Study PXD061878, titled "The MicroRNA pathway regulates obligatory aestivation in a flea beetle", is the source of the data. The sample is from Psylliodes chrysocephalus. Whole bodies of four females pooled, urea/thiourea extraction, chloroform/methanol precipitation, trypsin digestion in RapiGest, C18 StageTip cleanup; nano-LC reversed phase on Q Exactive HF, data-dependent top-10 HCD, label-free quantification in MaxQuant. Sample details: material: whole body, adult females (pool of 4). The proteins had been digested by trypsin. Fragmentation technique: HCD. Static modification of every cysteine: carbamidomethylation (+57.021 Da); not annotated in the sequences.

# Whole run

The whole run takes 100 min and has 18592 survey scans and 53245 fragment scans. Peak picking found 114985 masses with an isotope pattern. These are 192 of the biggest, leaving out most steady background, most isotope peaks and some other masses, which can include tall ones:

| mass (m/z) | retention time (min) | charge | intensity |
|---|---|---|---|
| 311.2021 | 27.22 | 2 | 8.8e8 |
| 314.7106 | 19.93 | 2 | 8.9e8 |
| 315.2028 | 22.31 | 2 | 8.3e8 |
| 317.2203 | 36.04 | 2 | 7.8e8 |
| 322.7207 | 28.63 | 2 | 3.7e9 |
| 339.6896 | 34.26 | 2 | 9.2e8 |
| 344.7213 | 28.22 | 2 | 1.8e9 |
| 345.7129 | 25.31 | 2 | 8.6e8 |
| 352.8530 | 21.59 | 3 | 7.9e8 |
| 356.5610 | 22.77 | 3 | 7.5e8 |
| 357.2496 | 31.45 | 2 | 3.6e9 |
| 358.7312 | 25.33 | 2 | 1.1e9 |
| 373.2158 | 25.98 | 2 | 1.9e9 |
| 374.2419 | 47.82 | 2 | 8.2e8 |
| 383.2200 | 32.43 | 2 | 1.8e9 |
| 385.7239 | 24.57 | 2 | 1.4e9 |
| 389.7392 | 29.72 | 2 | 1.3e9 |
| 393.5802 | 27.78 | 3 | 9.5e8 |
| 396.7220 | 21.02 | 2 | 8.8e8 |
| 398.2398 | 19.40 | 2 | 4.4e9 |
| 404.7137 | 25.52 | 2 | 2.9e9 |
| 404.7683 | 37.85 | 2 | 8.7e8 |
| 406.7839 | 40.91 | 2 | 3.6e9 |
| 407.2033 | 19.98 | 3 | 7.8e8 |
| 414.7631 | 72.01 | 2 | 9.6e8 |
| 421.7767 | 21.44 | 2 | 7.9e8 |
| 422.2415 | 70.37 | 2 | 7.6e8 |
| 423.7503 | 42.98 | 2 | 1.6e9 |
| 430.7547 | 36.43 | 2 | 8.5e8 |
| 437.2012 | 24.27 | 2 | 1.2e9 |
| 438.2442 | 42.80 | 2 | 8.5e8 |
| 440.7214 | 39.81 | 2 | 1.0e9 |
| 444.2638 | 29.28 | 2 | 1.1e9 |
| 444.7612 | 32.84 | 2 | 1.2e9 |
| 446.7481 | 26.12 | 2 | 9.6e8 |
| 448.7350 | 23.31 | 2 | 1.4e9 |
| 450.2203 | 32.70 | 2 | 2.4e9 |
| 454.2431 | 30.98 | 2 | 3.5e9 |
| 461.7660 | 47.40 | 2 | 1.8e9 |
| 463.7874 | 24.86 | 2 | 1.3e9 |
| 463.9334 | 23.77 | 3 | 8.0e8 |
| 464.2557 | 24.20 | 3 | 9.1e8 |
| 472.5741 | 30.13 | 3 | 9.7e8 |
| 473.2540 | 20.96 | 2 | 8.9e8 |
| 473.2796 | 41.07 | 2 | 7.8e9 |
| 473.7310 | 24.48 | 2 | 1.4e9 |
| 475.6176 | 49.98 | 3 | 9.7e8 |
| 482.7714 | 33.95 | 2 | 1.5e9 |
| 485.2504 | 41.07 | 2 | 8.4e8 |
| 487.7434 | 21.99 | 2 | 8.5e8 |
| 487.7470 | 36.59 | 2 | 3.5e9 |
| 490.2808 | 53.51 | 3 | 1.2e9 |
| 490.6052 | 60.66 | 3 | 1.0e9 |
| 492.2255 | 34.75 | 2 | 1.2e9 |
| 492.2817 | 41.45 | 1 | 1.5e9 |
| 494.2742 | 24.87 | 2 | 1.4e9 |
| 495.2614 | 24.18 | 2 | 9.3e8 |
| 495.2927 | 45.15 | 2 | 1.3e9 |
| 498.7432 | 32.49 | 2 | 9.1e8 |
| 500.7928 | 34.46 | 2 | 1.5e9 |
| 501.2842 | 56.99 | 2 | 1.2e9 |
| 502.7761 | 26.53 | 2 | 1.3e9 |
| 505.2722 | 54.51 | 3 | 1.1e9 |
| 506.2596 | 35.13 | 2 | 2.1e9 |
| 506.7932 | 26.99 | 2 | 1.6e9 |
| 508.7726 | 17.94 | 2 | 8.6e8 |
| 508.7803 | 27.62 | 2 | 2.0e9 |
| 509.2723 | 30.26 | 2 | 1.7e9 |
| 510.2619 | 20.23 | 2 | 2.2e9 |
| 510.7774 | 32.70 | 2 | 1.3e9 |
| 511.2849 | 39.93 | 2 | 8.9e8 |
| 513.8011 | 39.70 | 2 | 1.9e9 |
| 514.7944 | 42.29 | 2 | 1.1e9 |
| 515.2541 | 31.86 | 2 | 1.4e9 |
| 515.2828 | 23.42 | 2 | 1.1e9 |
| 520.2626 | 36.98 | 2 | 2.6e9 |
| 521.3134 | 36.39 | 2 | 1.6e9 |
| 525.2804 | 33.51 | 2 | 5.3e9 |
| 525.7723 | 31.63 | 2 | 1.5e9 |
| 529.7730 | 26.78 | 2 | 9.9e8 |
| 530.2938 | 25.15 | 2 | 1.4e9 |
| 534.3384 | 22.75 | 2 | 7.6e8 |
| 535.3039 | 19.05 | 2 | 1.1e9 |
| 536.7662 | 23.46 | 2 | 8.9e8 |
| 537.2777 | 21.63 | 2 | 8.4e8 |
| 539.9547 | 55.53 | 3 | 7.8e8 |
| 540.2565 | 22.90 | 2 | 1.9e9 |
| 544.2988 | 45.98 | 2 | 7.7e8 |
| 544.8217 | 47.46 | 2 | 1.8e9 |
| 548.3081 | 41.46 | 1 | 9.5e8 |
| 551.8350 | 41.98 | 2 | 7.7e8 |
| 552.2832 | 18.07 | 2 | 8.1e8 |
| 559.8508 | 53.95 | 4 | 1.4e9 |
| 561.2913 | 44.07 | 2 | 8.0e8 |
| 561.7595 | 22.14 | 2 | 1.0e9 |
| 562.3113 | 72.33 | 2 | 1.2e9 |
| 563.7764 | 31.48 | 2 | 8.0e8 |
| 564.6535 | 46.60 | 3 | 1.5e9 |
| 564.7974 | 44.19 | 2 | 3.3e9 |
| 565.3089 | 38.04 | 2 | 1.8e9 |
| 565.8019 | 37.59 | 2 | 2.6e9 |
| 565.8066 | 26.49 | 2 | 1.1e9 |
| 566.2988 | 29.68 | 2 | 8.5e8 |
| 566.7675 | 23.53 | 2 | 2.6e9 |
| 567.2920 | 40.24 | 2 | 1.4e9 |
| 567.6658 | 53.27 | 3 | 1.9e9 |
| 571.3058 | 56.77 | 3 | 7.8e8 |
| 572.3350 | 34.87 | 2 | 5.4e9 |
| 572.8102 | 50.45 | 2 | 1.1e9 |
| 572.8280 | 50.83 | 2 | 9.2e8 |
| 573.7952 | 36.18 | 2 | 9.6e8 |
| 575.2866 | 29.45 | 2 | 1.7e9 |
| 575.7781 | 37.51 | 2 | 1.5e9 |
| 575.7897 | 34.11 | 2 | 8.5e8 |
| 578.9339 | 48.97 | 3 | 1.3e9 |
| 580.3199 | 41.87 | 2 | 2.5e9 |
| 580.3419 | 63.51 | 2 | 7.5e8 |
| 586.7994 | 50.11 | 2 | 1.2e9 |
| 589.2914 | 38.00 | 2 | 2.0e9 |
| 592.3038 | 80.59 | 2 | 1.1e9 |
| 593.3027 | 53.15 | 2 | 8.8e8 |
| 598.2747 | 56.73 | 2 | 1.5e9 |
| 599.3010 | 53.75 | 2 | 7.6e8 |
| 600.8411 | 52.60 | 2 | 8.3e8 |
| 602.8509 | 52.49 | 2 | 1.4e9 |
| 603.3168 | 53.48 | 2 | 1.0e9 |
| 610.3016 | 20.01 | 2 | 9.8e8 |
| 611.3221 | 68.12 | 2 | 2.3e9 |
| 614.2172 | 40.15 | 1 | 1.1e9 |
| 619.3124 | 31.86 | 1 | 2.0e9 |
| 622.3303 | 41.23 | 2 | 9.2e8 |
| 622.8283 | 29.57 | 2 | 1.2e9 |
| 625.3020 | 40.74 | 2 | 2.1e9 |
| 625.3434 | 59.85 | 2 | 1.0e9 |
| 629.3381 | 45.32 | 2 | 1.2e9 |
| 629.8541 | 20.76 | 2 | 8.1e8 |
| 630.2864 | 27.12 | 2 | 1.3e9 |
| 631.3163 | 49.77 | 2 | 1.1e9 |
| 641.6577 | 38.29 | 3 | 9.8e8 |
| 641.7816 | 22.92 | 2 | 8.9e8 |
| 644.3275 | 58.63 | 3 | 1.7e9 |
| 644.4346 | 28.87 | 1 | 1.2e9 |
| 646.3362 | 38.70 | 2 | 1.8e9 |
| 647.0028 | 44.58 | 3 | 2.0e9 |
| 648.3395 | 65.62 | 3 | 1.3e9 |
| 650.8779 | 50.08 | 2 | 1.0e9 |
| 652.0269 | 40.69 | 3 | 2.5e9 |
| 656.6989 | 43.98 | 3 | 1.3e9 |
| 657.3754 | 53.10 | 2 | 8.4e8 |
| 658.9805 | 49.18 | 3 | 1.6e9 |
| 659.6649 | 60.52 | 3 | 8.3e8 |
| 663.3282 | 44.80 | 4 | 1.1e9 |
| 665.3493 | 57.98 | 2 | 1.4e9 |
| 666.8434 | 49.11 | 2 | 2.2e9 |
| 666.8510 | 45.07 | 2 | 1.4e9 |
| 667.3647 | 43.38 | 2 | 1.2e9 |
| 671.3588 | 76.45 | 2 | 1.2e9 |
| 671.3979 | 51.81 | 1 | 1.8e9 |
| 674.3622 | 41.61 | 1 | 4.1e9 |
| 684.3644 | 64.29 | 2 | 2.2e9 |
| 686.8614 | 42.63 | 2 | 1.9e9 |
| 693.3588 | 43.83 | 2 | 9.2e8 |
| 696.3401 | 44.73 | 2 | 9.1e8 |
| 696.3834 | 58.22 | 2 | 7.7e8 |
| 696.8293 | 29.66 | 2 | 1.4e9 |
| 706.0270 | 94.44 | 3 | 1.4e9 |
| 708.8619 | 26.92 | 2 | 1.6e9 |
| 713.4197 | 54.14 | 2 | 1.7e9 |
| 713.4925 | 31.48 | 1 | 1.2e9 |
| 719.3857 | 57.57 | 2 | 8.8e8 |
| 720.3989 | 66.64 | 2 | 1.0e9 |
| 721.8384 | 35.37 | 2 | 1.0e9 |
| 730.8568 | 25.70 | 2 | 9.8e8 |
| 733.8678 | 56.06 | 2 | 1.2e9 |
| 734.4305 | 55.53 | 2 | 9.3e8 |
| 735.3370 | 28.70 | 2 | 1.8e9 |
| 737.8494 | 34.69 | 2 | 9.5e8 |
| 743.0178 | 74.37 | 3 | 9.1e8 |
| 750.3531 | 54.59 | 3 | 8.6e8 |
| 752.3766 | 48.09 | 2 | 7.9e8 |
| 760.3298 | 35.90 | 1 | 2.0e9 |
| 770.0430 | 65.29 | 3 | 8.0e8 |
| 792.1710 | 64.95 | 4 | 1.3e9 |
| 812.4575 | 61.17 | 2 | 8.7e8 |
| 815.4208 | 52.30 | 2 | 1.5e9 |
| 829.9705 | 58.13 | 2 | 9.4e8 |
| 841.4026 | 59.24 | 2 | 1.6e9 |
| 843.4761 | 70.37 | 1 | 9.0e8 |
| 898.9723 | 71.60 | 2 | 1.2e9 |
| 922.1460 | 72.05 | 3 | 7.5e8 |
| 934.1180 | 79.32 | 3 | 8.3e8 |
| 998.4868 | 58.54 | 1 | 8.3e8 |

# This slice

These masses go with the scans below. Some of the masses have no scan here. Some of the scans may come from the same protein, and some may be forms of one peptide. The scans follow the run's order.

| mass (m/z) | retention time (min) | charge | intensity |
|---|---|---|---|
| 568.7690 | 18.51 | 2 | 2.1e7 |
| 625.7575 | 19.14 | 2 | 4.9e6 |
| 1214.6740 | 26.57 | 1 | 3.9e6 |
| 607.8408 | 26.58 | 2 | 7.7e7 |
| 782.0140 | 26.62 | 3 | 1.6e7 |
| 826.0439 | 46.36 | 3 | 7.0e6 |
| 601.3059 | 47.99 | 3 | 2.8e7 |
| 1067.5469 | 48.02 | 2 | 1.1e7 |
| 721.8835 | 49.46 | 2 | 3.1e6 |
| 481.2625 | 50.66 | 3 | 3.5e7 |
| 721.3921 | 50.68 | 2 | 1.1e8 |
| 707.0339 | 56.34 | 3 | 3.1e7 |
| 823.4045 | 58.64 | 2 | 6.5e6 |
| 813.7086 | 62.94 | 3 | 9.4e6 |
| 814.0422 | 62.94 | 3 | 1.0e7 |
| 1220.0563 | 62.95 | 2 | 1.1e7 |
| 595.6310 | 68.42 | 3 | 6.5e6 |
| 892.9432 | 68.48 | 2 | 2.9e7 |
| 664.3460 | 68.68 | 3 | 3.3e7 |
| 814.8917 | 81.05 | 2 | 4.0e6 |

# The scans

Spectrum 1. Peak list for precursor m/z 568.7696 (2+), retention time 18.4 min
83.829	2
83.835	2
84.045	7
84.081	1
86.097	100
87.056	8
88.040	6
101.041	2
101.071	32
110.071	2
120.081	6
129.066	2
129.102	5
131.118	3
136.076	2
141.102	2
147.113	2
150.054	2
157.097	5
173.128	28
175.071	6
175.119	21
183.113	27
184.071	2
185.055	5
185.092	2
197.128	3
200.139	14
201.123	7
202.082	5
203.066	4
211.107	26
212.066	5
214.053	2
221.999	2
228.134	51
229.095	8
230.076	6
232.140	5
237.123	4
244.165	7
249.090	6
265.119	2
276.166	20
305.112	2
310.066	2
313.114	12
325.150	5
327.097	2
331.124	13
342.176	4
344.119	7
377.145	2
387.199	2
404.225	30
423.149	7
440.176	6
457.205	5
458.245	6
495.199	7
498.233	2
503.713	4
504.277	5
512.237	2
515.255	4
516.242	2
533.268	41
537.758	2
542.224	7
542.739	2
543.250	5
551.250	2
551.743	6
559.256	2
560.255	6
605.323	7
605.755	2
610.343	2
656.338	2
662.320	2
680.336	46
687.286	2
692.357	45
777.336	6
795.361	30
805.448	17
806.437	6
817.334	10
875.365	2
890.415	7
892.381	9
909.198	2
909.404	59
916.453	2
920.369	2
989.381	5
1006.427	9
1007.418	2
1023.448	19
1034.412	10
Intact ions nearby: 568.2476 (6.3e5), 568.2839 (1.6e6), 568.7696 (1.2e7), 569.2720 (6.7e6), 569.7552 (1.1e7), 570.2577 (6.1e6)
Marked peaks: 175.119 is y1 +R, 276.166 is y2 +T, 404.225 is y3 +Q, 533.268 is y4 +E, 680.336 is y5 +F, 795.361 is y6 +D, 909.404 is y7 +N, 1023.448 is y8 +N, 228.134 is b2 +LN, 342.176 is b3 +N, 457.205 is b4 +D, 387.199 is y3-17, 515.255 is y4-18, 516.242 is y4-17, 662.320 is y5-18, 892.381 is y7-17, 1006.427 is y8-17, 503.713 is y8-17^2, 211.107 is b2-17, 325.150 is b3-17, 440.176 is b4-17, 200.139 is a2, 560.255 is precursor-17^2, 202.082 is internal ND-28, 229.095 is internal NN, 230.076 is internal ND, 344.119 is internal NND, 377.145 is internal NDF, 84.045 is imm. E-18, 86.097 is imm. L/I, 87.056 is imm. N, 88.040 is imm. D, 101.071 is imm. Q, 120.081 is imm. F
Candidate sequences:
* LNNDFEQTR - 0.99

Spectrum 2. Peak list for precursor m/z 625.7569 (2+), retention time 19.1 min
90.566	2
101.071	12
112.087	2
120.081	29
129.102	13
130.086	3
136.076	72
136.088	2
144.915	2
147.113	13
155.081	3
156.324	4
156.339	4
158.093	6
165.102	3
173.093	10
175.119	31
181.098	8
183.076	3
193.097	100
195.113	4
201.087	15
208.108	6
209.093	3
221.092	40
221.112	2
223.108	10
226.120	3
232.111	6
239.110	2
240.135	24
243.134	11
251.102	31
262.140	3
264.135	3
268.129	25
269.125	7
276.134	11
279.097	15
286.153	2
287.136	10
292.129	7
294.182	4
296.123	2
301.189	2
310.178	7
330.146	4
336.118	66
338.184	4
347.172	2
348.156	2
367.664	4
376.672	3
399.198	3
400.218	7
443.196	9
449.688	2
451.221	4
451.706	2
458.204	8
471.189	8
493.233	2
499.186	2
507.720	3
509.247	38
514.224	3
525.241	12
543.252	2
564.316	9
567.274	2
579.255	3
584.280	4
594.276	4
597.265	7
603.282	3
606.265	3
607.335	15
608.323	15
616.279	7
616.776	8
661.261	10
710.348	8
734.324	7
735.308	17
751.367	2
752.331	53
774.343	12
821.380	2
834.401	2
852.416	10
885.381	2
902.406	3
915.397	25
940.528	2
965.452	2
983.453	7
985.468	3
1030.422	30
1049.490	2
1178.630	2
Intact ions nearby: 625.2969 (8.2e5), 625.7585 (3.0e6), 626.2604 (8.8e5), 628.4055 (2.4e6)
Marked peaks: 175.119 is y1 +R, 338.184 is y2 +Y, 509.247 is y4 +GN, 752.331 is y6 +QN[+0.9840], 376.672 is y6^2, 915.397 is y7 +Y, 458.204 is y7^2, 1030.422 is y8 +D, 221.092 is b2 +GY, 336.118 is b3 +D, 499.186 is b4 +Y, 158.093 is y1-17, 735.308 is y6-17, 449.688 is y7-17^2, 193.097 is a2, 471.189 is a4, 251.102 is internal YD-28, 264.135 is internal YQ-28, 279.097 is internal YD, 292.129 is internal YQ, 101.071 is imm. Q, 112.087 is imm. R-17, 136.076 is imm. Y
Candidate sequences:
* GYDYQN[+0.9840]GNYR - 0.95

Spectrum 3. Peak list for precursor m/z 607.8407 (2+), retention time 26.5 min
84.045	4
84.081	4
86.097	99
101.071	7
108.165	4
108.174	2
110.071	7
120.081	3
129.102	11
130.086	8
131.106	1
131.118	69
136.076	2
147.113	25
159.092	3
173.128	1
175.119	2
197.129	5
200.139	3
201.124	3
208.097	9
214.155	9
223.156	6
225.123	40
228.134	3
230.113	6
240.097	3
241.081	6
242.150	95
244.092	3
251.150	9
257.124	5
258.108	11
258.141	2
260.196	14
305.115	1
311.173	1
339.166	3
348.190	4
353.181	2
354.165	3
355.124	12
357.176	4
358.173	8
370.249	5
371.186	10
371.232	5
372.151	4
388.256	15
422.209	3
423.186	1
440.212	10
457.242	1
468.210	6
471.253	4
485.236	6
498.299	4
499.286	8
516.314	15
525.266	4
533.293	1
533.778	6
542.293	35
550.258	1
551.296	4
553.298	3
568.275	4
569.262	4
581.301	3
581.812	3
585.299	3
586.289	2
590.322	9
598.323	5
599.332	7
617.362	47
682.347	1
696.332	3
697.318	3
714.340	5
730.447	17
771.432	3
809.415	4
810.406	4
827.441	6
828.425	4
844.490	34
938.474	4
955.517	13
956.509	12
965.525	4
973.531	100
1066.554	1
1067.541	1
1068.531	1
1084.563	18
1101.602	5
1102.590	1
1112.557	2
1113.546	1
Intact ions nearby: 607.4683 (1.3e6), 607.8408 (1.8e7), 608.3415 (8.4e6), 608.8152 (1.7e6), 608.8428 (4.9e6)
Marked peaks: 147.113 is y1 +K, 260.196 is y2 +L, 388.256 is y3 +Q, 516.314 is y4 +Q, 617.362 is y5 +T, 730.447 is y6 +L, 844.490 is y7 +N, 973.531 is y8 +E, 551.296 is y9^2 +Q, 242.150 is b2 +LQ, 485.236 is b4 +EN, 598.323 is b5 +L, 129.102 is y1-18, 130.086 is y1-17, 371.232 is y3-17, 499.286 is y4-17, 955.517 is y8-18, 956.509 is y8-17, 1084.563 is y9-17, 542.293 is y9-18^2, 225.123 is b2-17, 353.181 is b3-18, 354.165 is b3-17, 468.210 is b4-17, 682.347 is b6-17, 809.415 is b7-18, 810.406 is b7-17, 214.155 is a2, 457.242 is a4, 599.332 is precursor-17^2, 200.139 is internal NL-28, 228.134 is internal NL, 230.113 is internal TQ, 240.097 is internal QE-18, 244.092 is internal EN, 257.124 is internal QQ, 258.108 is internal QE, 339.166 is internal ENL-18, 357.176 is internal ENL, 358.173 is internal TQQ, 372.151 is internal QEN, 471.253 is internal LTQQ, 84.045 is imm. E-18, 84.081 is imm. K-17, 86.097 is imm. L/I, 101.071 is imm. Q
Candidate sequences:
* LQENLTQQLK - 0.99

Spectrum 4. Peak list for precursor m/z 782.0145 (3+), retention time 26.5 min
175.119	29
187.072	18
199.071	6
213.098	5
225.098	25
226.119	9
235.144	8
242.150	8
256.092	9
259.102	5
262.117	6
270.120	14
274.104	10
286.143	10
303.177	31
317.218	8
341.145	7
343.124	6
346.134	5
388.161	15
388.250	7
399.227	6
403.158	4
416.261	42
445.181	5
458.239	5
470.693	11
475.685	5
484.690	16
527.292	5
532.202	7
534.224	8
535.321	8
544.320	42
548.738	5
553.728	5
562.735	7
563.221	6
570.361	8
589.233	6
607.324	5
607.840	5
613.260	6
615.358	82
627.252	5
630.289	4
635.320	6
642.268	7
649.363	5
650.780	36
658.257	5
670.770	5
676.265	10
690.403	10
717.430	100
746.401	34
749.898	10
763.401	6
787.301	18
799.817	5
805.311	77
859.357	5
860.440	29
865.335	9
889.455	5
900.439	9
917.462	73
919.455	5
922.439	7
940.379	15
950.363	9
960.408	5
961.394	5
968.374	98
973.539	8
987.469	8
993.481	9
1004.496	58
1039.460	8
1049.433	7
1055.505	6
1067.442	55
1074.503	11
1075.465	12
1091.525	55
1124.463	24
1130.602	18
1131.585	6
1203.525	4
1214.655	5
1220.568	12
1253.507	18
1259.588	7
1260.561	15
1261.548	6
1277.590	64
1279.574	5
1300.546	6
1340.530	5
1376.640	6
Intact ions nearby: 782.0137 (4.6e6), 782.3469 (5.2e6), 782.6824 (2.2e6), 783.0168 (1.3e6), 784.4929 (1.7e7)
Marked peaks: 175.119 is y1 +R, 303.177 is y2 +Q, 416.261 is y3 +L, 544.320 is y4 +Q, 615.358 is y5 +A, 746.401 is y6 +M, 860.440 is y7 +N, 917.462 is y8 +G, 1004.496 is y9 +S, 1091.525 is y10 +S, 1220.568 is y11 +E, 1277.590 is y12 +G, 225.098 is b2 +SH, 388.161 is b3 +Y, 445.181 is b4 +G, 589.233 is b6 +SG, 676.265 is b7 +S, 805.311 is b8 +E, 403.158 is b8^2, 968.374 is b9 +Y, 484.690 is b9^2, 1067.442 is b10 +V, 534.224 is b10^2, 1124.463 is b11 +G, 562.735 is b11^2, 1253.507 is b12 +E, 627.252 is b12^2, 1340.530 is b13 +S, 670.770 is b13^2, 799.817 is b16^2 +SGN, 865.335 is b17^2 +M, 527.292 is y4-17, 900.439 is y8-17, 987.469 is y9-17, 1074.503 is y10-17, 1259.588 is y12-18, 1260.561 is y12-17, 630.289 is y12-18^2, 658.257 is b7-18, 787.301 is b8-18, 950.363 is b9-18, 475.685 is b9-18^2, 1049.433 is b10-18, 553.728 is b11-18^2, 940.379 is a9, 187.072 is internal GE, 242.150 is internal QL, 256.092 is internal GSE-18, 259.102 is internal SGN, 274.104 is internal GSE, 346.134 is internal SSGN
Candidate sequences:
* SHYGSGSEYVGESSGNMAQLQR - 0.99

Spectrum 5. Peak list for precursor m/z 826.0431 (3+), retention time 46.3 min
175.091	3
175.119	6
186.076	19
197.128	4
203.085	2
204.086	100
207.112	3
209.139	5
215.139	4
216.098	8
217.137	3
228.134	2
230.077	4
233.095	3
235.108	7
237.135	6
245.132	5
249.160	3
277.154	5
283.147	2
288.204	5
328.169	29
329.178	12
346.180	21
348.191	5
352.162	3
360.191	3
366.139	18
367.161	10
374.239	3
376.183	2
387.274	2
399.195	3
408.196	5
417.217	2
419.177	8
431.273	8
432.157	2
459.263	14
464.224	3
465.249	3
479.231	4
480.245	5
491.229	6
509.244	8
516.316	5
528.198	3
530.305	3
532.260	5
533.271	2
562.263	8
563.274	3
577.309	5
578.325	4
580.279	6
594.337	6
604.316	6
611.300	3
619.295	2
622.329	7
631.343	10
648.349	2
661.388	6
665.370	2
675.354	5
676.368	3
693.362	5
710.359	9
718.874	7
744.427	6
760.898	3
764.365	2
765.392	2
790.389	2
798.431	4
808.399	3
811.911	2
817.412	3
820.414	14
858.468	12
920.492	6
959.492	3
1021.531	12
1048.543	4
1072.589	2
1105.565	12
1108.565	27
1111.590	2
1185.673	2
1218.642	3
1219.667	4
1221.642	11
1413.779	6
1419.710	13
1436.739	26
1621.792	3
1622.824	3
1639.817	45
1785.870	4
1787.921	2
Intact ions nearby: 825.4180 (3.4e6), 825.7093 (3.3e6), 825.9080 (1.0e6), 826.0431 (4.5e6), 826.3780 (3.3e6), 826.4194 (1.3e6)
Marked peaks: 175.119 is y1 +R, 288.204 is y2 +I, 387.274 is y3 +V, 516.316 is y4 +E, 631.343 is y5 +D, 744.427 is y6 +L, 858.468 is y7 +N, 1021.531 is y8 +Y, 1108.565 is y9 +S, 1221.642 is y10 +I, 216.098 is b2 +TN, 329.178 is b3 +I, 186.076 is ox HexNAc-H2O, 204.086 is ox HexNAc, 366.139 is ox HexHexNAc, 528.198 is ox Hex2HexNAc, 718.874 is Y0^2, 820.414 is Y1^2, 1436.739 is Y0, 1639.817 is Y1, 1785.870 is Y1+Fuc, 228.134 is internal NI
Candidate sequences:
* TN[+1038.3751]ISYNLDEVIR at M+1 - 0.90

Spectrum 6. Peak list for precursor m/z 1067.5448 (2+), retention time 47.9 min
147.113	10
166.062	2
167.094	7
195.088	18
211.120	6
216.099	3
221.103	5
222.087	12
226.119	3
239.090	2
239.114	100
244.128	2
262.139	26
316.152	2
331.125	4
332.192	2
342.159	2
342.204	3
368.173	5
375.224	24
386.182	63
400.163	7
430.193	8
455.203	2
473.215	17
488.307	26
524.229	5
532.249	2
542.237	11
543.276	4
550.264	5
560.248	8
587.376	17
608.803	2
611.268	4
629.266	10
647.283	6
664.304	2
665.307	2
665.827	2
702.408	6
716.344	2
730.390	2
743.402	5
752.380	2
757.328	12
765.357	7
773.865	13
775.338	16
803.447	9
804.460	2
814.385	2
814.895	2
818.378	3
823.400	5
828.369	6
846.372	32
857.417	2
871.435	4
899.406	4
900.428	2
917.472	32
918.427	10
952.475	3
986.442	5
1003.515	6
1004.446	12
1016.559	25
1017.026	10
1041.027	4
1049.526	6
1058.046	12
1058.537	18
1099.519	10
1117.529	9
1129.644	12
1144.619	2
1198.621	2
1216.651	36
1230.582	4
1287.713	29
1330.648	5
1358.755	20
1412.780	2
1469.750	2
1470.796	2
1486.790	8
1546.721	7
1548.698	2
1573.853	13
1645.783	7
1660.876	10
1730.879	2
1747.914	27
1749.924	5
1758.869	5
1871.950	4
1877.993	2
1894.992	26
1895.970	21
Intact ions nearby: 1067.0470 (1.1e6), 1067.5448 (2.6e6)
Marked peaks: 147.113 is y1 +K, 262.139 is y2 +D, 375.224 is y3 +L, 488.307 is y4 +L, 587.376 is y5 +V, 702.408 is y6 +D, 803.447 is y7 +T, 1016.559 is y9 +VN, 1129.644 is y10 +L, 1287.713 is y12 +AS, 1358.755 is y13 +A, 1486.790 is y14 +Q, 1573.853 is y15 +S, 1660.876 is y16 +S, 1747.914 is y17 +S, 1894.992 is y18 +F, 239.114 is b2 +TH, 386.182 is b3 +F, 473.215 is b4 +S, 560.248 is b5 +S, 647.283 is b6 +S, 775.338 is b7 +Q, 846.372 is b8 +A, 1004.446 is b10 +AS, 1117.529 is b11 +L, 608.803 is b12^2 +V, 1330.648 is b13 +N, 665.827 is b13^2, 716.344 is b14^2 +T, 1546.721 is b15 +D, 773.865 is b15^2, 1645.783 is b16 +V, 823.400 is b16^2, 1758.869 is b17 +L, 1871.950 is b18 +L, 244.128 is y2-18, 1730.879 is y17-17, 221.103 is b2-18, 368.173 is b3-18, 455.203 is b4-18, 542.237 is b5-18, 629.266 is b6-18, 757.328 is b7-18, 828.369 is b8-18, 899.406 is b9-18, 986.442 is b10-18, 1099.519 is b11-18, 550.264 is b11-18^2, 765.357 is b15-17^2, 814.385 is b16-18^2, 814.895 is b16-17^2, 871.435 is b17-17^2, 211.120 is a2, 532.249 is a5, 818.378 is a8, 1058.046 is precursor-18^2, 1058.537 is precursor-17^2, 216.099 is internal SQ, 316.152 is internal TDV, 331.125 is internal NTD, 342.204 is internal LLD, 430.193 is internal VNTD
Candidate sequences:
* THFSSSQAASLVNTDVLLDK at M+1 - 0.99

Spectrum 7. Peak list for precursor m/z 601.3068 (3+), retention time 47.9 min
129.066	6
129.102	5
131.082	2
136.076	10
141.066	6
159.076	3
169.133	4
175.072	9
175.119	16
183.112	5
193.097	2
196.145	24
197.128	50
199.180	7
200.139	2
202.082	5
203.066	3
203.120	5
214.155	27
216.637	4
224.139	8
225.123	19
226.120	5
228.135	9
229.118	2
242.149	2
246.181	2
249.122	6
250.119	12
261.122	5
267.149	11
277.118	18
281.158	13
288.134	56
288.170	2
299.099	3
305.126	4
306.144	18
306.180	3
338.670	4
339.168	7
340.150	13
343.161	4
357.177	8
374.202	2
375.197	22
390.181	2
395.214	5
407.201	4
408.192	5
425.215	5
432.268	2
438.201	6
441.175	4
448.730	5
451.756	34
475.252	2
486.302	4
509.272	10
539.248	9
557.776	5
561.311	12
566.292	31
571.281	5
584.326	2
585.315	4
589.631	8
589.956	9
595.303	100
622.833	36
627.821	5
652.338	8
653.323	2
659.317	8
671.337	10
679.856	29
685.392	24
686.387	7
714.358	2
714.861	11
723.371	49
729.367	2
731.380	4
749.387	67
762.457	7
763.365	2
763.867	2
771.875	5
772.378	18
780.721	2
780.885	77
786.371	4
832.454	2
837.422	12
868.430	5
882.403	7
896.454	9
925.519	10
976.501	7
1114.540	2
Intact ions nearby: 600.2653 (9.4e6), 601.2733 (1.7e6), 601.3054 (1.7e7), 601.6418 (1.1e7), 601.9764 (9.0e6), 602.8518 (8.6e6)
Marked peaks: 175.119 is y1 +R, 432.268 is y3 +TR, 216.637 is y3^2, 561.311 is y4 +E, 281.158 is y4^2, 338.670 is y5^2 +D, 395.214 is y6^2 +L, 451.756 is y7^2 +L, 509.272 is y8^2 +D, 566.292 is y9^2 +N, 622.833 is y10^2 +L, 679.856 is y11^2 +N, 723.371 is y12^2 +S, 780.885 is y13^2 +D, 837.422 is y14^2 +L, 242.149 is b2 +QL, 357.177 is b3 +D, 671.337 is b6 +SNL, 659.317 is y5-17, 1114.540 is y9-17, 557.776 is y9-17^2, 714.861 is y12-17^2, 771.875 is y13-18^2, 772.378 is y13-17^2, 224.139 is b2-18, 225.123 is b2-17, 339.168 is b3-18, 340.150 is b3-17, 653.323 is b6-18, 882.403 is b8-18, 214.155 is a2, 595.303 is precursor-18^3, 175.072 is internal DS-28, 200.139 is internal NL-28, 202.082 is internal SN, 203.066 is internal DS, 228.135 is internal NL, 229.118 is internal LD, 343.161 is internal LND
Candidate sequences:
* QLDSNLNDLLDETRR - 0.99

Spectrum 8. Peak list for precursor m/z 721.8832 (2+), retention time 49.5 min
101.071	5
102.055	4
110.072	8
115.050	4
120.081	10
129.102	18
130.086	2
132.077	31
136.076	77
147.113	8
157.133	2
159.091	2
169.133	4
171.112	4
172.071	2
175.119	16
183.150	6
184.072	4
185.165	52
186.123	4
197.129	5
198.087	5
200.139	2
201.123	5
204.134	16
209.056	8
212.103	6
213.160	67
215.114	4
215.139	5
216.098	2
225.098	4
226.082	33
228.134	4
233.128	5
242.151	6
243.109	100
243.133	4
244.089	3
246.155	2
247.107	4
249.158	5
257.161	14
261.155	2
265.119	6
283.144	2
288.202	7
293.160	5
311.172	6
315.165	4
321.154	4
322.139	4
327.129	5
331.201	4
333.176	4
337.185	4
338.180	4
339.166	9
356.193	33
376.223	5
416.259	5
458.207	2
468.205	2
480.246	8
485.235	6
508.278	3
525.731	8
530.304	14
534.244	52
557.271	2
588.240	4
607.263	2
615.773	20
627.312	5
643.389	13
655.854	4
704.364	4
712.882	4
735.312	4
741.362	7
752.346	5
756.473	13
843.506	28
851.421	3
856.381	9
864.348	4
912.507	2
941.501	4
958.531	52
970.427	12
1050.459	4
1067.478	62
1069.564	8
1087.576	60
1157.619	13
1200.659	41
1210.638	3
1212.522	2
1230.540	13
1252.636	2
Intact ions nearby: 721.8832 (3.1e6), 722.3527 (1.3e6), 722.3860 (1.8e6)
Marked peaks: 175.119 is y1 +R, 288.202 is y2 +L, 416.259 is y3 +Q, 530.304 is y4 +N, 643.389 is y5 +L, 756.473 is y6 +L, 843.506 is y7 +S, 958.531 is y8 +N[+0.9840], 1087.576 is y9 +E, 1200.659 is y10 +L, 243.109 is b2 +NQ, 356.193 is b3 +L, 485.235 is b4 +E, 941.501 is y8-17, 1069.564 is y9-18, 655.854 is y11-18^2, 225.098 is b2-18, 226.082 is b2-17, 338.180 is b3-18, 339.166 is b3-17, 468.205 is b4-17, 215.114 is a2, 712.882 is precursor-18^2, 101.071 is imm. Q, 102.055 is imm. E
Candidate sequences:
* NQLEN[+0.9840]SLLNQLR - 0.99

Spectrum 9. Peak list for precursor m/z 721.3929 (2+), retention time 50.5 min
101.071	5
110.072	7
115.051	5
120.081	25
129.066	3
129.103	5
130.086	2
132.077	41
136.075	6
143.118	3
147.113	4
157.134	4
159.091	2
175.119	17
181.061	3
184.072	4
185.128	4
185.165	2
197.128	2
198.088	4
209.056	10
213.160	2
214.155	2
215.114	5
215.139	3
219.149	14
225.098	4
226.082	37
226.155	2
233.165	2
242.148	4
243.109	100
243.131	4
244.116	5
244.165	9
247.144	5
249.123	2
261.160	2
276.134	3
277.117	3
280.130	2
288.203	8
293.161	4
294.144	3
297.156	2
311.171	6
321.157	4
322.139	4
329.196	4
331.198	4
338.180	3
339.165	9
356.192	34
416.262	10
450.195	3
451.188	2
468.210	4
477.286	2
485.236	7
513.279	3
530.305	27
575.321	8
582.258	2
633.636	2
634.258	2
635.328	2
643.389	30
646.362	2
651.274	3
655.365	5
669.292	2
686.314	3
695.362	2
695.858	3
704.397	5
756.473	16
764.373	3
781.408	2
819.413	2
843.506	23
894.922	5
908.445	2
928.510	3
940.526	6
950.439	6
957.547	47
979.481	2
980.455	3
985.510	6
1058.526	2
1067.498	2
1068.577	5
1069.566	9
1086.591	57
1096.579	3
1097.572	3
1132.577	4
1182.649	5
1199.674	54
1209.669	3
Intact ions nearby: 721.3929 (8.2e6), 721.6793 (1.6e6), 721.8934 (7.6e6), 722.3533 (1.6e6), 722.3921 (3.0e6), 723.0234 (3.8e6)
Relative to scan 8, the neutral mass is about 0.98 Da lighter. The peaks in common include that scan's b4, y1, y2, y3, y4, y5, y6 and y7. Moved by the same mass: that scan's y8 to 957.547, y9 to 1086.591, y10 to 1199.674.
Marked peaks: 175.119 is y1 +R, 288.203 is y2 +L, 416.262 is y3 +Q, 530.305 is y4 +N, 643.389 is y5 +L, 756.473 is y6 +L, 843.506 is y7 +S, 957.547 is y8 +N, 1086.591 is y9 +E, 1199.674 is y10 +L, 243.109 is b2 +NQ, 356.192 is b3 +L, 485.236 is b4 +E, 686.314 is b6 +NS, 513.279 is y4-17, 940.526 is y8-17, 1068.577 is y9-18, 1069.566 is y9-17, 1182.649 is y10-17, 655.365 is y11-18^2, 225.098 is b2-18, 226.082 is b2-17, 338.180 is b3-18, 339.165 is b3-17, 468.210 is b4-17, 582.258 is b5-17, 215.114 is a2, 214.155 is internal QL-28, 242.148 is internal QL, 101.071 is imm. Q
Candidate sequences:
* NQLENSLLNQLR - 0.99

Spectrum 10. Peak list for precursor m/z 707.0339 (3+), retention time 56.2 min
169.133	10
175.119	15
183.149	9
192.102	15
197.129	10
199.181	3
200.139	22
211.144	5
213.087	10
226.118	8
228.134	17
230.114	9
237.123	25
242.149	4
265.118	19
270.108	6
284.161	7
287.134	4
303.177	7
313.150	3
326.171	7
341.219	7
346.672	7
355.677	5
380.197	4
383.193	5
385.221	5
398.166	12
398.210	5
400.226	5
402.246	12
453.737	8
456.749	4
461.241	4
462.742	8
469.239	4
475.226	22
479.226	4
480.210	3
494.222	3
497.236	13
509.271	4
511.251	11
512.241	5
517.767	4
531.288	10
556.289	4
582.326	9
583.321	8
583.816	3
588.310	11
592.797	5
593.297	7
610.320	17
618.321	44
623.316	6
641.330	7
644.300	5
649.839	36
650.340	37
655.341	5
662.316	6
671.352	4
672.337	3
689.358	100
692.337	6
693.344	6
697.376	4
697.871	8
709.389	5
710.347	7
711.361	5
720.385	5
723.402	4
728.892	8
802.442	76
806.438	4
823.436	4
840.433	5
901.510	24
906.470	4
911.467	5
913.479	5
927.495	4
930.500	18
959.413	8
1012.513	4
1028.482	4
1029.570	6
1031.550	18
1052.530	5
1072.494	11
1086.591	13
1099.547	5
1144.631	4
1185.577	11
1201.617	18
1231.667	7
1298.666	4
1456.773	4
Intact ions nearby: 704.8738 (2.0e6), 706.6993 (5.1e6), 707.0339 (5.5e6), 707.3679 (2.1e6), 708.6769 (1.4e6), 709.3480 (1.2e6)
Marked peaks: 175.119 is y1 +R, 303.177 is y2 +Q, 402.246 is y3 +V, 531.288 is y4 +E, 618.321 is y5 +S, 689.358 is y6 +A, 802.442 is y7 +L, 930.500 is y8 +Q, 1031.550 is y9 +T, 1144.631 is y10 +L, 1231.667 is y11 +S, 1456.773 is y13 +PQ, 728.892 is y13^2, 927.495 is y17^2, 265.118 is b2 +YT, 461.241 is b4 +PV, 662.316 is b6 +SN, 385.221 is y3-17, 671.352 is y6-18, 672.337 is y6-17, 913.479 is y8-17, 456.749 is y8-18^2, 720.385 is y13-17^2, 644.300 is b6-18, 237.123 is a2, 284.161 is internal PVS, 313.150 is internal PQS, 623.316 is internal PVSNPQ, 655.341 is internal PQSLTQ
Candidate sequences:
* YTPVSNPQSLTQLASEVQR at M+1 - 0.99

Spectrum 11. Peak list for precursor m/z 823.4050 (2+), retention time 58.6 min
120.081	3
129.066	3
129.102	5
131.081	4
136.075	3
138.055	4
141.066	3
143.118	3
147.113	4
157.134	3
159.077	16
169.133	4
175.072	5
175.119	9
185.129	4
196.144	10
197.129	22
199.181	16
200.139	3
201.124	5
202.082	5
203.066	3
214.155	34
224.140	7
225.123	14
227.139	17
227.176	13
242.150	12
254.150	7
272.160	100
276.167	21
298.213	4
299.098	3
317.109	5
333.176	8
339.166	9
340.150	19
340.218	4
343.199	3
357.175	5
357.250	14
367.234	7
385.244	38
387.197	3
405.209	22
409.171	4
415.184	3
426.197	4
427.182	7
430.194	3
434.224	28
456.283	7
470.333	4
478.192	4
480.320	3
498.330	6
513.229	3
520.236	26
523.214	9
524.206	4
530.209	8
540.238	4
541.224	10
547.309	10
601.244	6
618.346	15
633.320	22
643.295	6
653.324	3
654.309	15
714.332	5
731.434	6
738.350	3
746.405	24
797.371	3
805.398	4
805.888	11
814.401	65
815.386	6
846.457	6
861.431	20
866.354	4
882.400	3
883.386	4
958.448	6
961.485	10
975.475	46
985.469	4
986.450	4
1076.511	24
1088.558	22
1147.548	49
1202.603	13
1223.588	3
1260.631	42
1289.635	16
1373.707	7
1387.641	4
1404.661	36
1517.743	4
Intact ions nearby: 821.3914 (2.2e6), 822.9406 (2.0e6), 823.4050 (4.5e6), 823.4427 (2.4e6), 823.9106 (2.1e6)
Relative to scan 7, the neutral mass is about 156.10 Da lighter. The peaks in common include that scan's b2, b3 and y1. Moved by the same mass: scan 7's y3 to 276.167 (y2 here), y4 to 405.209 (y3 here).
Marked peaks: 175.119 is y1 +R, 276.167 is y2 +T, 405.209 is y3 +E, 520.236 is y4 +D, 633.320 is y5 +L, 746.405 is y6 +L, 861.431 is y7 +D, 975.475 is y8 +N, 1088.558 is y9 +L, 1202.603 is y10 +N, 1289.635 is y11 +S, 1404.661 is y12 +D, 1517.743 is y13 +L, 242.150 is b2 +QL, 357.175 is b3 +D, 387.197 is y3-18, 958.448 is y8-17, 1387.641 is y12-17, 224.140 is b2-18, 225.123 is b2-17, 339.166 is b3-18, 340.150 is b3-17, 426.197 is b4-18, 427.182 is b4-17, 540.238 is b5-18, 541.224 is b5-17, 653.324 is b6-18, 654.309 is b6-17, 882.400 is b8-18, 883.386 is b8-17, 1223.588 is b11-18, 214.155 is a2, 814.401 is precursor-18^2, 175.072 is internal DS-28, 199.181 is internal LL-28, 202.082 is internal SN, 203.066 is internal DS, 227.176 is internal LL, 299.098 is internal DSN-18, 317.109 is internal DSN, 430.194 is internal LDSN
Candidate sequences:
* QLDSNLNDLLDETR - 0.99

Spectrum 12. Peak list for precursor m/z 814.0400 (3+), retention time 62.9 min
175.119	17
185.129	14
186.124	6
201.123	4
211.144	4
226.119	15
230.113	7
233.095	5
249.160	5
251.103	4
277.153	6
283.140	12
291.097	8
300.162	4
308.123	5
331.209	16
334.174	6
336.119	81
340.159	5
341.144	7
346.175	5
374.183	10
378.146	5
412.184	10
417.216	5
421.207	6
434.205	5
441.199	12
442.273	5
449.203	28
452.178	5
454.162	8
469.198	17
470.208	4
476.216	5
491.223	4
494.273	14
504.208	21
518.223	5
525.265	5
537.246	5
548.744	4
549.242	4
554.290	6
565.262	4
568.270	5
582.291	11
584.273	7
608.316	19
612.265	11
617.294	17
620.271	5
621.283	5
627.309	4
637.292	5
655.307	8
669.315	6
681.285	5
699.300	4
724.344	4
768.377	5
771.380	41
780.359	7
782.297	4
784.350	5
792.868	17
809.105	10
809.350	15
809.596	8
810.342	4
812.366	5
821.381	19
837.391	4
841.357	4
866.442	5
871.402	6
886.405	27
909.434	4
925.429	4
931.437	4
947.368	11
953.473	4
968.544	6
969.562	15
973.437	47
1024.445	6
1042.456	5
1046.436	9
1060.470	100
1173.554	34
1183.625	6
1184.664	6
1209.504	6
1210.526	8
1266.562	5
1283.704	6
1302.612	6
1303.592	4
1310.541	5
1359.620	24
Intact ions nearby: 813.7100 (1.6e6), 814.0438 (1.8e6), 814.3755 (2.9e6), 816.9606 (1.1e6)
Marked peaks: 175.119 is y1 +R, 331.209 is y3 +GV, 494.273 is y4 +Y, 608.316 is y5 +N, 771.380 is y6 +Y, 886.405 is y7 +D, 973.437 is y8 +S, 1060.470 is y9 +S, 1173.554 is y10 +I, 1359.620 is y12 +GE, 792.868 is y14^2 +PQ, 821.381 is y15^2 +G, 336.119 is b3 +DGY, 449.203 is b4 +L, 612.265 is b5 +Y, 699.300 is b6 +S, 1266.562 is b12, 1042.456 is y9-18, 784.350 is y14-17^2, 812.366 is y15-18^2, 681.285 is b6-18, 780.359 is b7-18, 308.123 is a3, 421.207 is a4, 584.273 is a5, 201.123 is internal IS, 226.119 is internal PQ, 249.160 is internal YL-28, 251.103 is internal YS, 277.153 is internal YL, 283.140 is internal GPQ, 334.174 is internal GYL, 340.159 is internal GPQG, 412.184 is internal PQGE, 434.205 is internal NYGV, 525.265 is internal PQGEI
Candidate sequences:
* DGYLYSVGPQGEISSDYNYGVR at M+1 - 0.99

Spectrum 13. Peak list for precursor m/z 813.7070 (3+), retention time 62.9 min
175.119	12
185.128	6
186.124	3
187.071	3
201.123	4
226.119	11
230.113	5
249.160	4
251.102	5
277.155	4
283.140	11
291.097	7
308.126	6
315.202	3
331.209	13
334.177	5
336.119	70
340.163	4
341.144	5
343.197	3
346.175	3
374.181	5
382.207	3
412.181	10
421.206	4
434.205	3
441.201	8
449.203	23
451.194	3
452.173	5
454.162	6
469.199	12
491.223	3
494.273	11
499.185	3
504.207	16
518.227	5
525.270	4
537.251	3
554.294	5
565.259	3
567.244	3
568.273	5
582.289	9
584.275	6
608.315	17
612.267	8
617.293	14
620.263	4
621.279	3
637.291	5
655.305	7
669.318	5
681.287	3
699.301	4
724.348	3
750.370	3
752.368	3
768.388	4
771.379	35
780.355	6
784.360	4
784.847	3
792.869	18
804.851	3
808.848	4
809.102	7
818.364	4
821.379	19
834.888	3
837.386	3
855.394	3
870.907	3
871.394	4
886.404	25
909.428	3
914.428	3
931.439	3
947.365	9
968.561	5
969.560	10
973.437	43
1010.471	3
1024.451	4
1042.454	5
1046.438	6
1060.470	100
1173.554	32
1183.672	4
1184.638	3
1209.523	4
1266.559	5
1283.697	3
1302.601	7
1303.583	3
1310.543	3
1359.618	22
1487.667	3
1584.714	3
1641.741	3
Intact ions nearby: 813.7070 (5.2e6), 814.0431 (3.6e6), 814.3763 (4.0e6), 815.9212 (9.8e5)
Marked peaks: 175.119 is y1 +R, 331.209 is y3 +GV, 494.273 is y4 +Y, 608.315 is y5 +N, 771.379 is y6 +Y, 886.404 is y7 +D, 973.437 is y8 +S, 1060.470 is y9 +S, 1173.554 is y10 +I, 1302.601 is y11 +E, 1359.618 is y12 +G, 1487.667 is y13 +Q, 792.869 is y14^2 +P, 1641.741 is y15 +G, 821.379 is y15^2, 870.907 is y16^2 +V, 914.428 is y17^2 +S, 336.119 is b3 +DGY, 449.203 is b4 +L, 612.267 is b5 +Y, 699.301 is b6 +S, 855.394 is b8 +VG, 1266.559 is b12, 1042.454 is y9-18, 784.360 is y14-17^2, 681.287 is b6-18, 780.355 is b7-18, 837.386 is b8-18, 308.126 is a3, 421.206 is a4, 584.275 is a5, 187.071 is internal GE, 201.123 is internal IS, 226.119 is internal PQ, 249.160 is internal YL-28, 251.102 is internal YS, 277.155 is internal YL, 283.140 is internal GPQ, 334.177 is internal GYL, 340.163 is internal GPQG, 382.207 is internal VGPQ, 412.181 is internal PQGE, 434.205 is internal NYGV, 525.270 is internal PQGEI
Candidate sequences:
* DGYLYSVGPQGEISSDYNYGVR - 0.99

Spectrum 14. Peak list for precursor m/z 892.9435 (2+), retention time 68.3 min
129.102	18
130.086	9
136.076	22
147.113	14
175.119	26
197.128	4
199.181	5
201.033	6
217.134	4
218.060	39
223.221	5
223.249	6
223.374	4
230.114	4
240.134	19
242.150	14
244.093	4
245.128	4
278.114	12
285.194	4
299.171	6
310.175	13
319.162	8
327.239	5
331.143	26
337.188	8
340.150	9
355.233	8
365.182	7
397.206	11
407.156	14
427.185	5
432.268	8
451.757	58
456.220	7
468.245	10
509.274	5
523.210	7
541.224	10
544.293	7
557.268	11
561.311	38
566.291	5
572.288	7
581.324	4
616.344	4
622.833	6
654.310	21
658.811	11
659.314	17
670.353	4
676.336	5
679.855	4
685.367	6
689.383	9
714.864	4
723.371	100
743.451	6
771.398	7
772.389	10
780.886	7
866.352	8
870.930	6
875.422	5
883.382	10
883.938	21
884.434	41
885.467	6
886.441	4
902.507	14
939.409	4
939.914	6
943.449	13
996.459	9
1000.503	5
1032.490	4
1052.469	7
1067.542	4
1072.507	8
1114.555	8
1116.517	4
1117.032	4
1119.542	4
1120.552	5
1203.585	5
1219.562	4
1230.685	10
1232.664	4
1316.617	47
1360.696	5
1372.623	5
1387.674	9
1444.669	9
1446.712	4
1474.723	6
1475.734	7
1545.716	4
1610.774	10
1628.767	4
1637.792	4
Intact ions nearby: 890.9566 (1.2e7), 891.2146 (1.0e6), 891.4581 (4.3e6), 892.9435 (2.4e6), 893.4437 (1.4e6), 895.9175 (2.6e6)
Compared with scan 7, the neutral mass is about 17.03 Da lighter. The peaks in common include scan 7's y4, y7^2, y8^2, y9^2, y10^2, y11^2, y12^2 and y13^2. Moved by the same mass: scan 7's b3 to 340.150, b6 to 654.310.
Marked peaks: 175.119 is y1 +R, 432.268 is y3 +TR, 561.311 is y4 +E, 676.336 is y5 +D, 902.507 is y7 +LL, 451.757 is y7^2, 509.274 is y8^2 +D, 566.291 is y9^2 +N, 622.833 is y10^2 +L, 679.855 is y11^2 +N, 723.371 is y12^2 +S, 780.886 is y13^2 +D, 340.150 is b3 +[-17.0265]-QLD, 427.185 is b4 +S, 541.224 is b5 +N, 654.310 is b6 +L, 883.382 is b8 +ND, 996.459 is b9 +L, 1610.774 is b14, 659.314 is y5-17, 772.389 is y6-17, 1000.503 is y8-17, 1114.555 is y9-17, 714.864 is y12-17^2, 523.210 is b5-18, 866.352 is b8-17, 197.128 is a2, 883.938 is precursor-18^2, 884.434 is precursor-17^2
Candidate sequences:
* [-17.0265]-QLDSNLNDLLDETRR - 0.99

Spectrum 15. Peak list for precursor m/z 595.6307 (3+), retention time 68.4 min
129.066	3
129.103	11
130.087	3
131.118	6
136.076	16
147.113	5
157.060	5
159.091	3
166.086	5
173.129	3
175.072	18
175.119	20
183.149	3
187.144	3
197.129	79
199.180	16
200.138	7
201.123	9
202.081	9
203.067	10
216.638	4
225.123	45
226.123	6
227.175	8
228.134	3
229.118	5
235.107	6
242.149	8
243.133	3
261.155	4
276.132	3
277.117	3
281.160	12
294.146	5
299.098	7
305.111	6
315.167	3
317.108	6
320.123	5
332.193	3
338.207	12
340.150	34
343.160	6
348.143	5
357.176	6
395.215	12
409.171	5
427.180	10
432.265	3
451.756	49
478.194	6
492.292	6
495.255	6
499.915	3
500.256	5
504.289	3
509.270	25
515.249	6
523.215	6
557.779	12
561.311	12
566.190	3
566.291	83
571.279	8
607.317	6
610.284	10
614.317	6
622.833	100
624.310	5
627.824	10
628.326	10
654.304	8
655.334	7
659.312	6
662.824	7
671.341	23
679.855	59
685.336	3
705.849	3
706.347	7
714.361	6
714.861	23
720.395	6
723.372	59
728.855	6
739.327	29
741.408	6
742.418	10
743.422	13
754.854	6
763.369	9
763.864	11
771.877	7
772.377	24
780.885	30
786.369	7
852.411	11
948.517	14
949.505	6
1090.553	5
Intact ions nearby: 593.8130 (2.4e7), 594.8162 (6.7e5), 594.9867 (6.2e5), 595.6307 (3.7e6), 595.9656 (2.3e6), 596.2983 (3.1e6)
Same neutral mass as scan 14, in a different charge state and at about the same time. Shared peaks include scan 14's y4, y7^2, y8^2, y9^2, y10^2, y11^2, y12^2 and y13^2.
Marked peaks: 175.119 is y1 +R, 432.265 is y3 +TR, 216.638 is y3^2, 561.311 is y4 +E, 281.160 is y4^2, 395.215 is y6^2 +LD, 451.756 is y7^2 +L, 509.270 is y8^2 +D, 566.291 is y9^2 +N, 622.833 is y10^2 +L, 679.855 is y11^2 +N, 723.372 is y12^2 +S, 780.885 is y13^2 +D, 225.123 is b2 +[-17.0265]-QL, 340.150 is b3 +D, 427.180 is b4 +S, 654.304 is b6 +NL, 659.312 is y5-17, 557.779 is y9-17^2, 614.317 is y10-17^2, 671.341 is y11-17^2, 714.361 is y12-18^2, 714.861 is y12-17^2, 771.877 is y13-18^2, 772.377 is y13-17^2, 409.171 is b4-18, 523.215 is b5-18, 197.129 is a2, 175.072 is internal DS-28, 199.180 is internal LL-28, 200.138 is internal NL-28, 201.123 is internal LD-28, 202.081 is internal SN, 203.067 is internal DS, 227.175 is internal LL, 228.134 is internal NL, 229.118 is internal LD, 299.098 is internal DSN-18, 315.167 is internal SNL, 317.108 is internal DSN, 343.160 is internal LND
Candidate sequences:
* [-17.0265]-QLDSNLNDLLDETRR - 0.99

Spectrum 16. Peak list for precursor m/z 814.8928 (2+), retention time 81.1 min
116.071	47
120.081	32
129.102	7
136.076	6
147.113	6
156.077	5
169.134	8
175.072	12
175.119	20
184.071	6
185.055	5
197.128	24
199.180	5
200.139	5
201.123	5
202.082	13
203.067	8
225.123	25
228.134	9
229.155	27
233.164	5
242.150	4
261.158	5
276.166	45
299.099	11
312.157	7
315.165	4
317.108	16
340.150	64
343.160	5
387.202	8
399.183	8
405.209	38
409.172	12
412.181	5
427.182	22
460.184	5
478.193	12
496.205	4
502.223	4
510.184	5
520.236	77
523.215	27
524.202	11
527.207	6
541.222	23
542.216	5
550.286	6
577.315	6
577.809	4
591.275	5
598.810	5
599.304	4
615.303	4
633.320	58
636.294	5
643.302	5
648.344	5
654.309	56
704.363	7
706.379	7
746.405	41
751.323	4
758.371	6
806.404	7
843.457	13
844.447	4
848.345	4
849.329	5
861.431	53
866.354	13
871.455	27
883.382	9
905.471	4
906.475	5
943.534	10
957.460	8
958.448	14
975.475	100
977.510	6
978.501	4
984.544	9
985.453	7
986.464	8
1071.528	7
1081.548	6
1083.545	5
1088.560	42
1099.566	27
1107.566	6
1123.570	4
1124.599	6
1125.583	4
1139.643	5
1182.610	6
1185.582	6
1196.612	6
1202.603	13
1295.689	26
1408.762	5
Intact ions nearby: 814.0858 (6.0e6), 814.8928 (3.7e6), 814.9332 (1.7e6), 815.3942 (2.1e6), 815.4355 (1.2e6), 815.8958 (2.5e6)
Relative to scan 11, the neutral mass is about 17.02 Da lighter. The peaks in common include that scan's y3, y4, y5, y6, y7, y8, y9 and y10. Moved by the same mass: that scan's b2 to 225.123, b3 to 340.150.
Marked peaks: 175.119 is y1 +R, 276.166 is y2 +T, 405.209 is y3 +E, 520.236 is y4 +D, 633.320 is y5 +L, 746.405 is y6 +L, 861.431 is y7 +D, 975.475 is y8 +N, 1088.560 is y9 +L, 1202.603 is y10 +N, 225.123 is b2 +[-17.0265]-QL, 340.150 is b3 +D, 427.182 is b4 +S, 541.222 is b5 +N, 654.309 is b6 +L, 883.382 is b8 +ND, 387.202 is y3-18, 502.223 is y4-18, 957.460 is y8-18, 958.448 is y8-17, 1071.528 is y9-17, 1185.582 is y10-17, 409.172 is b4-18, 523.215 is b5-18, 524.202 is b5-17, 636.294 is b6-18, 751.323 is b7-17, 866.354 is b8-17, 197.128 is a2, 312.157 is a3, 175.072 is internal DS-28, 184.071 is internal SN-18, 185.055 is internal DS-18, 200.139 is internal NL-28, 202.082 is internal SN, 203.067 is internal DS, 228.134 is internal NL, 299.099 is internal DSN-18, 315.165 is internal SNL, 317.108 is internal DSN, 343.160 is internal LND
Candidate sequences:
* [-17.0265]-QLDSNLNDLLDETR - 0.99

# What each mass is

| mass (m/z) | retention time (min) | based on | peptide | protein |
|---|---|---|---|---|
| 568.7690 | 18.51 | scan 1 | LNNDFEQTR | Uncharacterized protein (A0A9P0CEZ3) |
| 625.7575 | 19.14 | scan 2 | GYDYQN[+0.9840]GNYR | Uncharacterized protein (A0A9P0CEZ3) |
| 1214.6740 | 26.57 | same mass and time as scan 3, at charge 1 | LQENLTQQLK | Uncharacterized protein (A0A9P0CEZ3) |
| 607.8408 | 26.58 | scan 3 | LQENLTQQLK | Uncharacterized protein (A0A9P0CEZ3) |
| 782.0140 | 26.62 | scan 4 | SHYGSGSEYVGESSGNMAQLQR | Uncharacterized protein (A0A9P0CEZ3) |
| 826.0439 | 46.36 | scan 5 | TN[+1038.3751]ISYNLDEVIR at M+1 | Uncharacterized protein (A0A9P0CEZ3) |
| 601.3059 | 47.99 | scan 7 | QLDSNLNDLLDETRR | Uncharacterized protein (A0A9P0CEZ3) |
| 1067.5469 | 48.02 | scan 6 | THFSSSQAASLVNTDVLLDK at M+1 | Uncharacterized protein (A0A9P0CEZ3) |
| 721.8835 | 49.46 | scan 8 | NQLEN[+0.9840]SLLNQLR | Uncharacterized protein (A0A9P0CEZ3) |
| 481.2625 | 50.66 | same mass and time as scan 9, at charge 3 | NQLENSLLNQLR | Uncharacterized protein (A0A9P0CEZ3) |
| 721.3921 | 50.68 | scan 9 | NQLENSLLNQLR | Uncharacterized protein (A0A9P0CEZ3) |
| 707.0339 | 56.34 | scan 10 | YTPVSNPQSLTQLASEVQR at M+1 | Uncharacterized protein (A0A9P0CEZ3) |
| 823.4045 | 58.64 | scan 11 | QLDSNLNDLLDETR | Uncharacterized protein (A0A9P0CEZ3) |
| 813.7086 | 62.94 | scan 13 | DGYLYSVGPQGEISSDYNYGVR | Uncharacterized protein (A0A9P0CEZ3) |
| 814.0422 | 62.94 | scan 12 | DGYLYSVGPQGEISSDYNYGVR at M+1 | Uncharacterized protein (A0A9P0CEZ3) |
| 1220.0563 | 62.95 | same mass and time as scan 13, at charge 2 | DGYLYSVGPQGEISSDYNYGVR | Uncharacterized protein (A0A9P0CEZ3) |
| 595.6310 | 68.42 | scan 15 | [-17.0265]-QLDSNLNDLLDETRR | Uncharacterized protein (A0A9P0CEZ3) |
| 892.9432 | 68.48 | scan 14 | [-17.0265]-QLDSNLNDLLDETRR | Uncharacterized protein (A0A9P0CEZ3) |
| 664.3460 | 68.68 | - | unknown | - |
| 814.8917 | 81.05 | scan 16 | [-17.0265]-QLDSNLNDLLDETR | Uncharacterized protein (A0A9P0CEZ3) |

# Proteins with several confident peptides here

- Scans 1, 2, 3, 4, 5, 6, 7, 8, 9, 10, 11, 12, 13, 14, 15 and 16: 11 peptides of Uncharacterized protein (PSYICH_LOCUS3281, A0A9P0CEZ3). These scans cover residues 32-43, 118-171, 178-189, 199-220, 237-245, 276-297, 373-382 and 412-421 of its 1857 residues.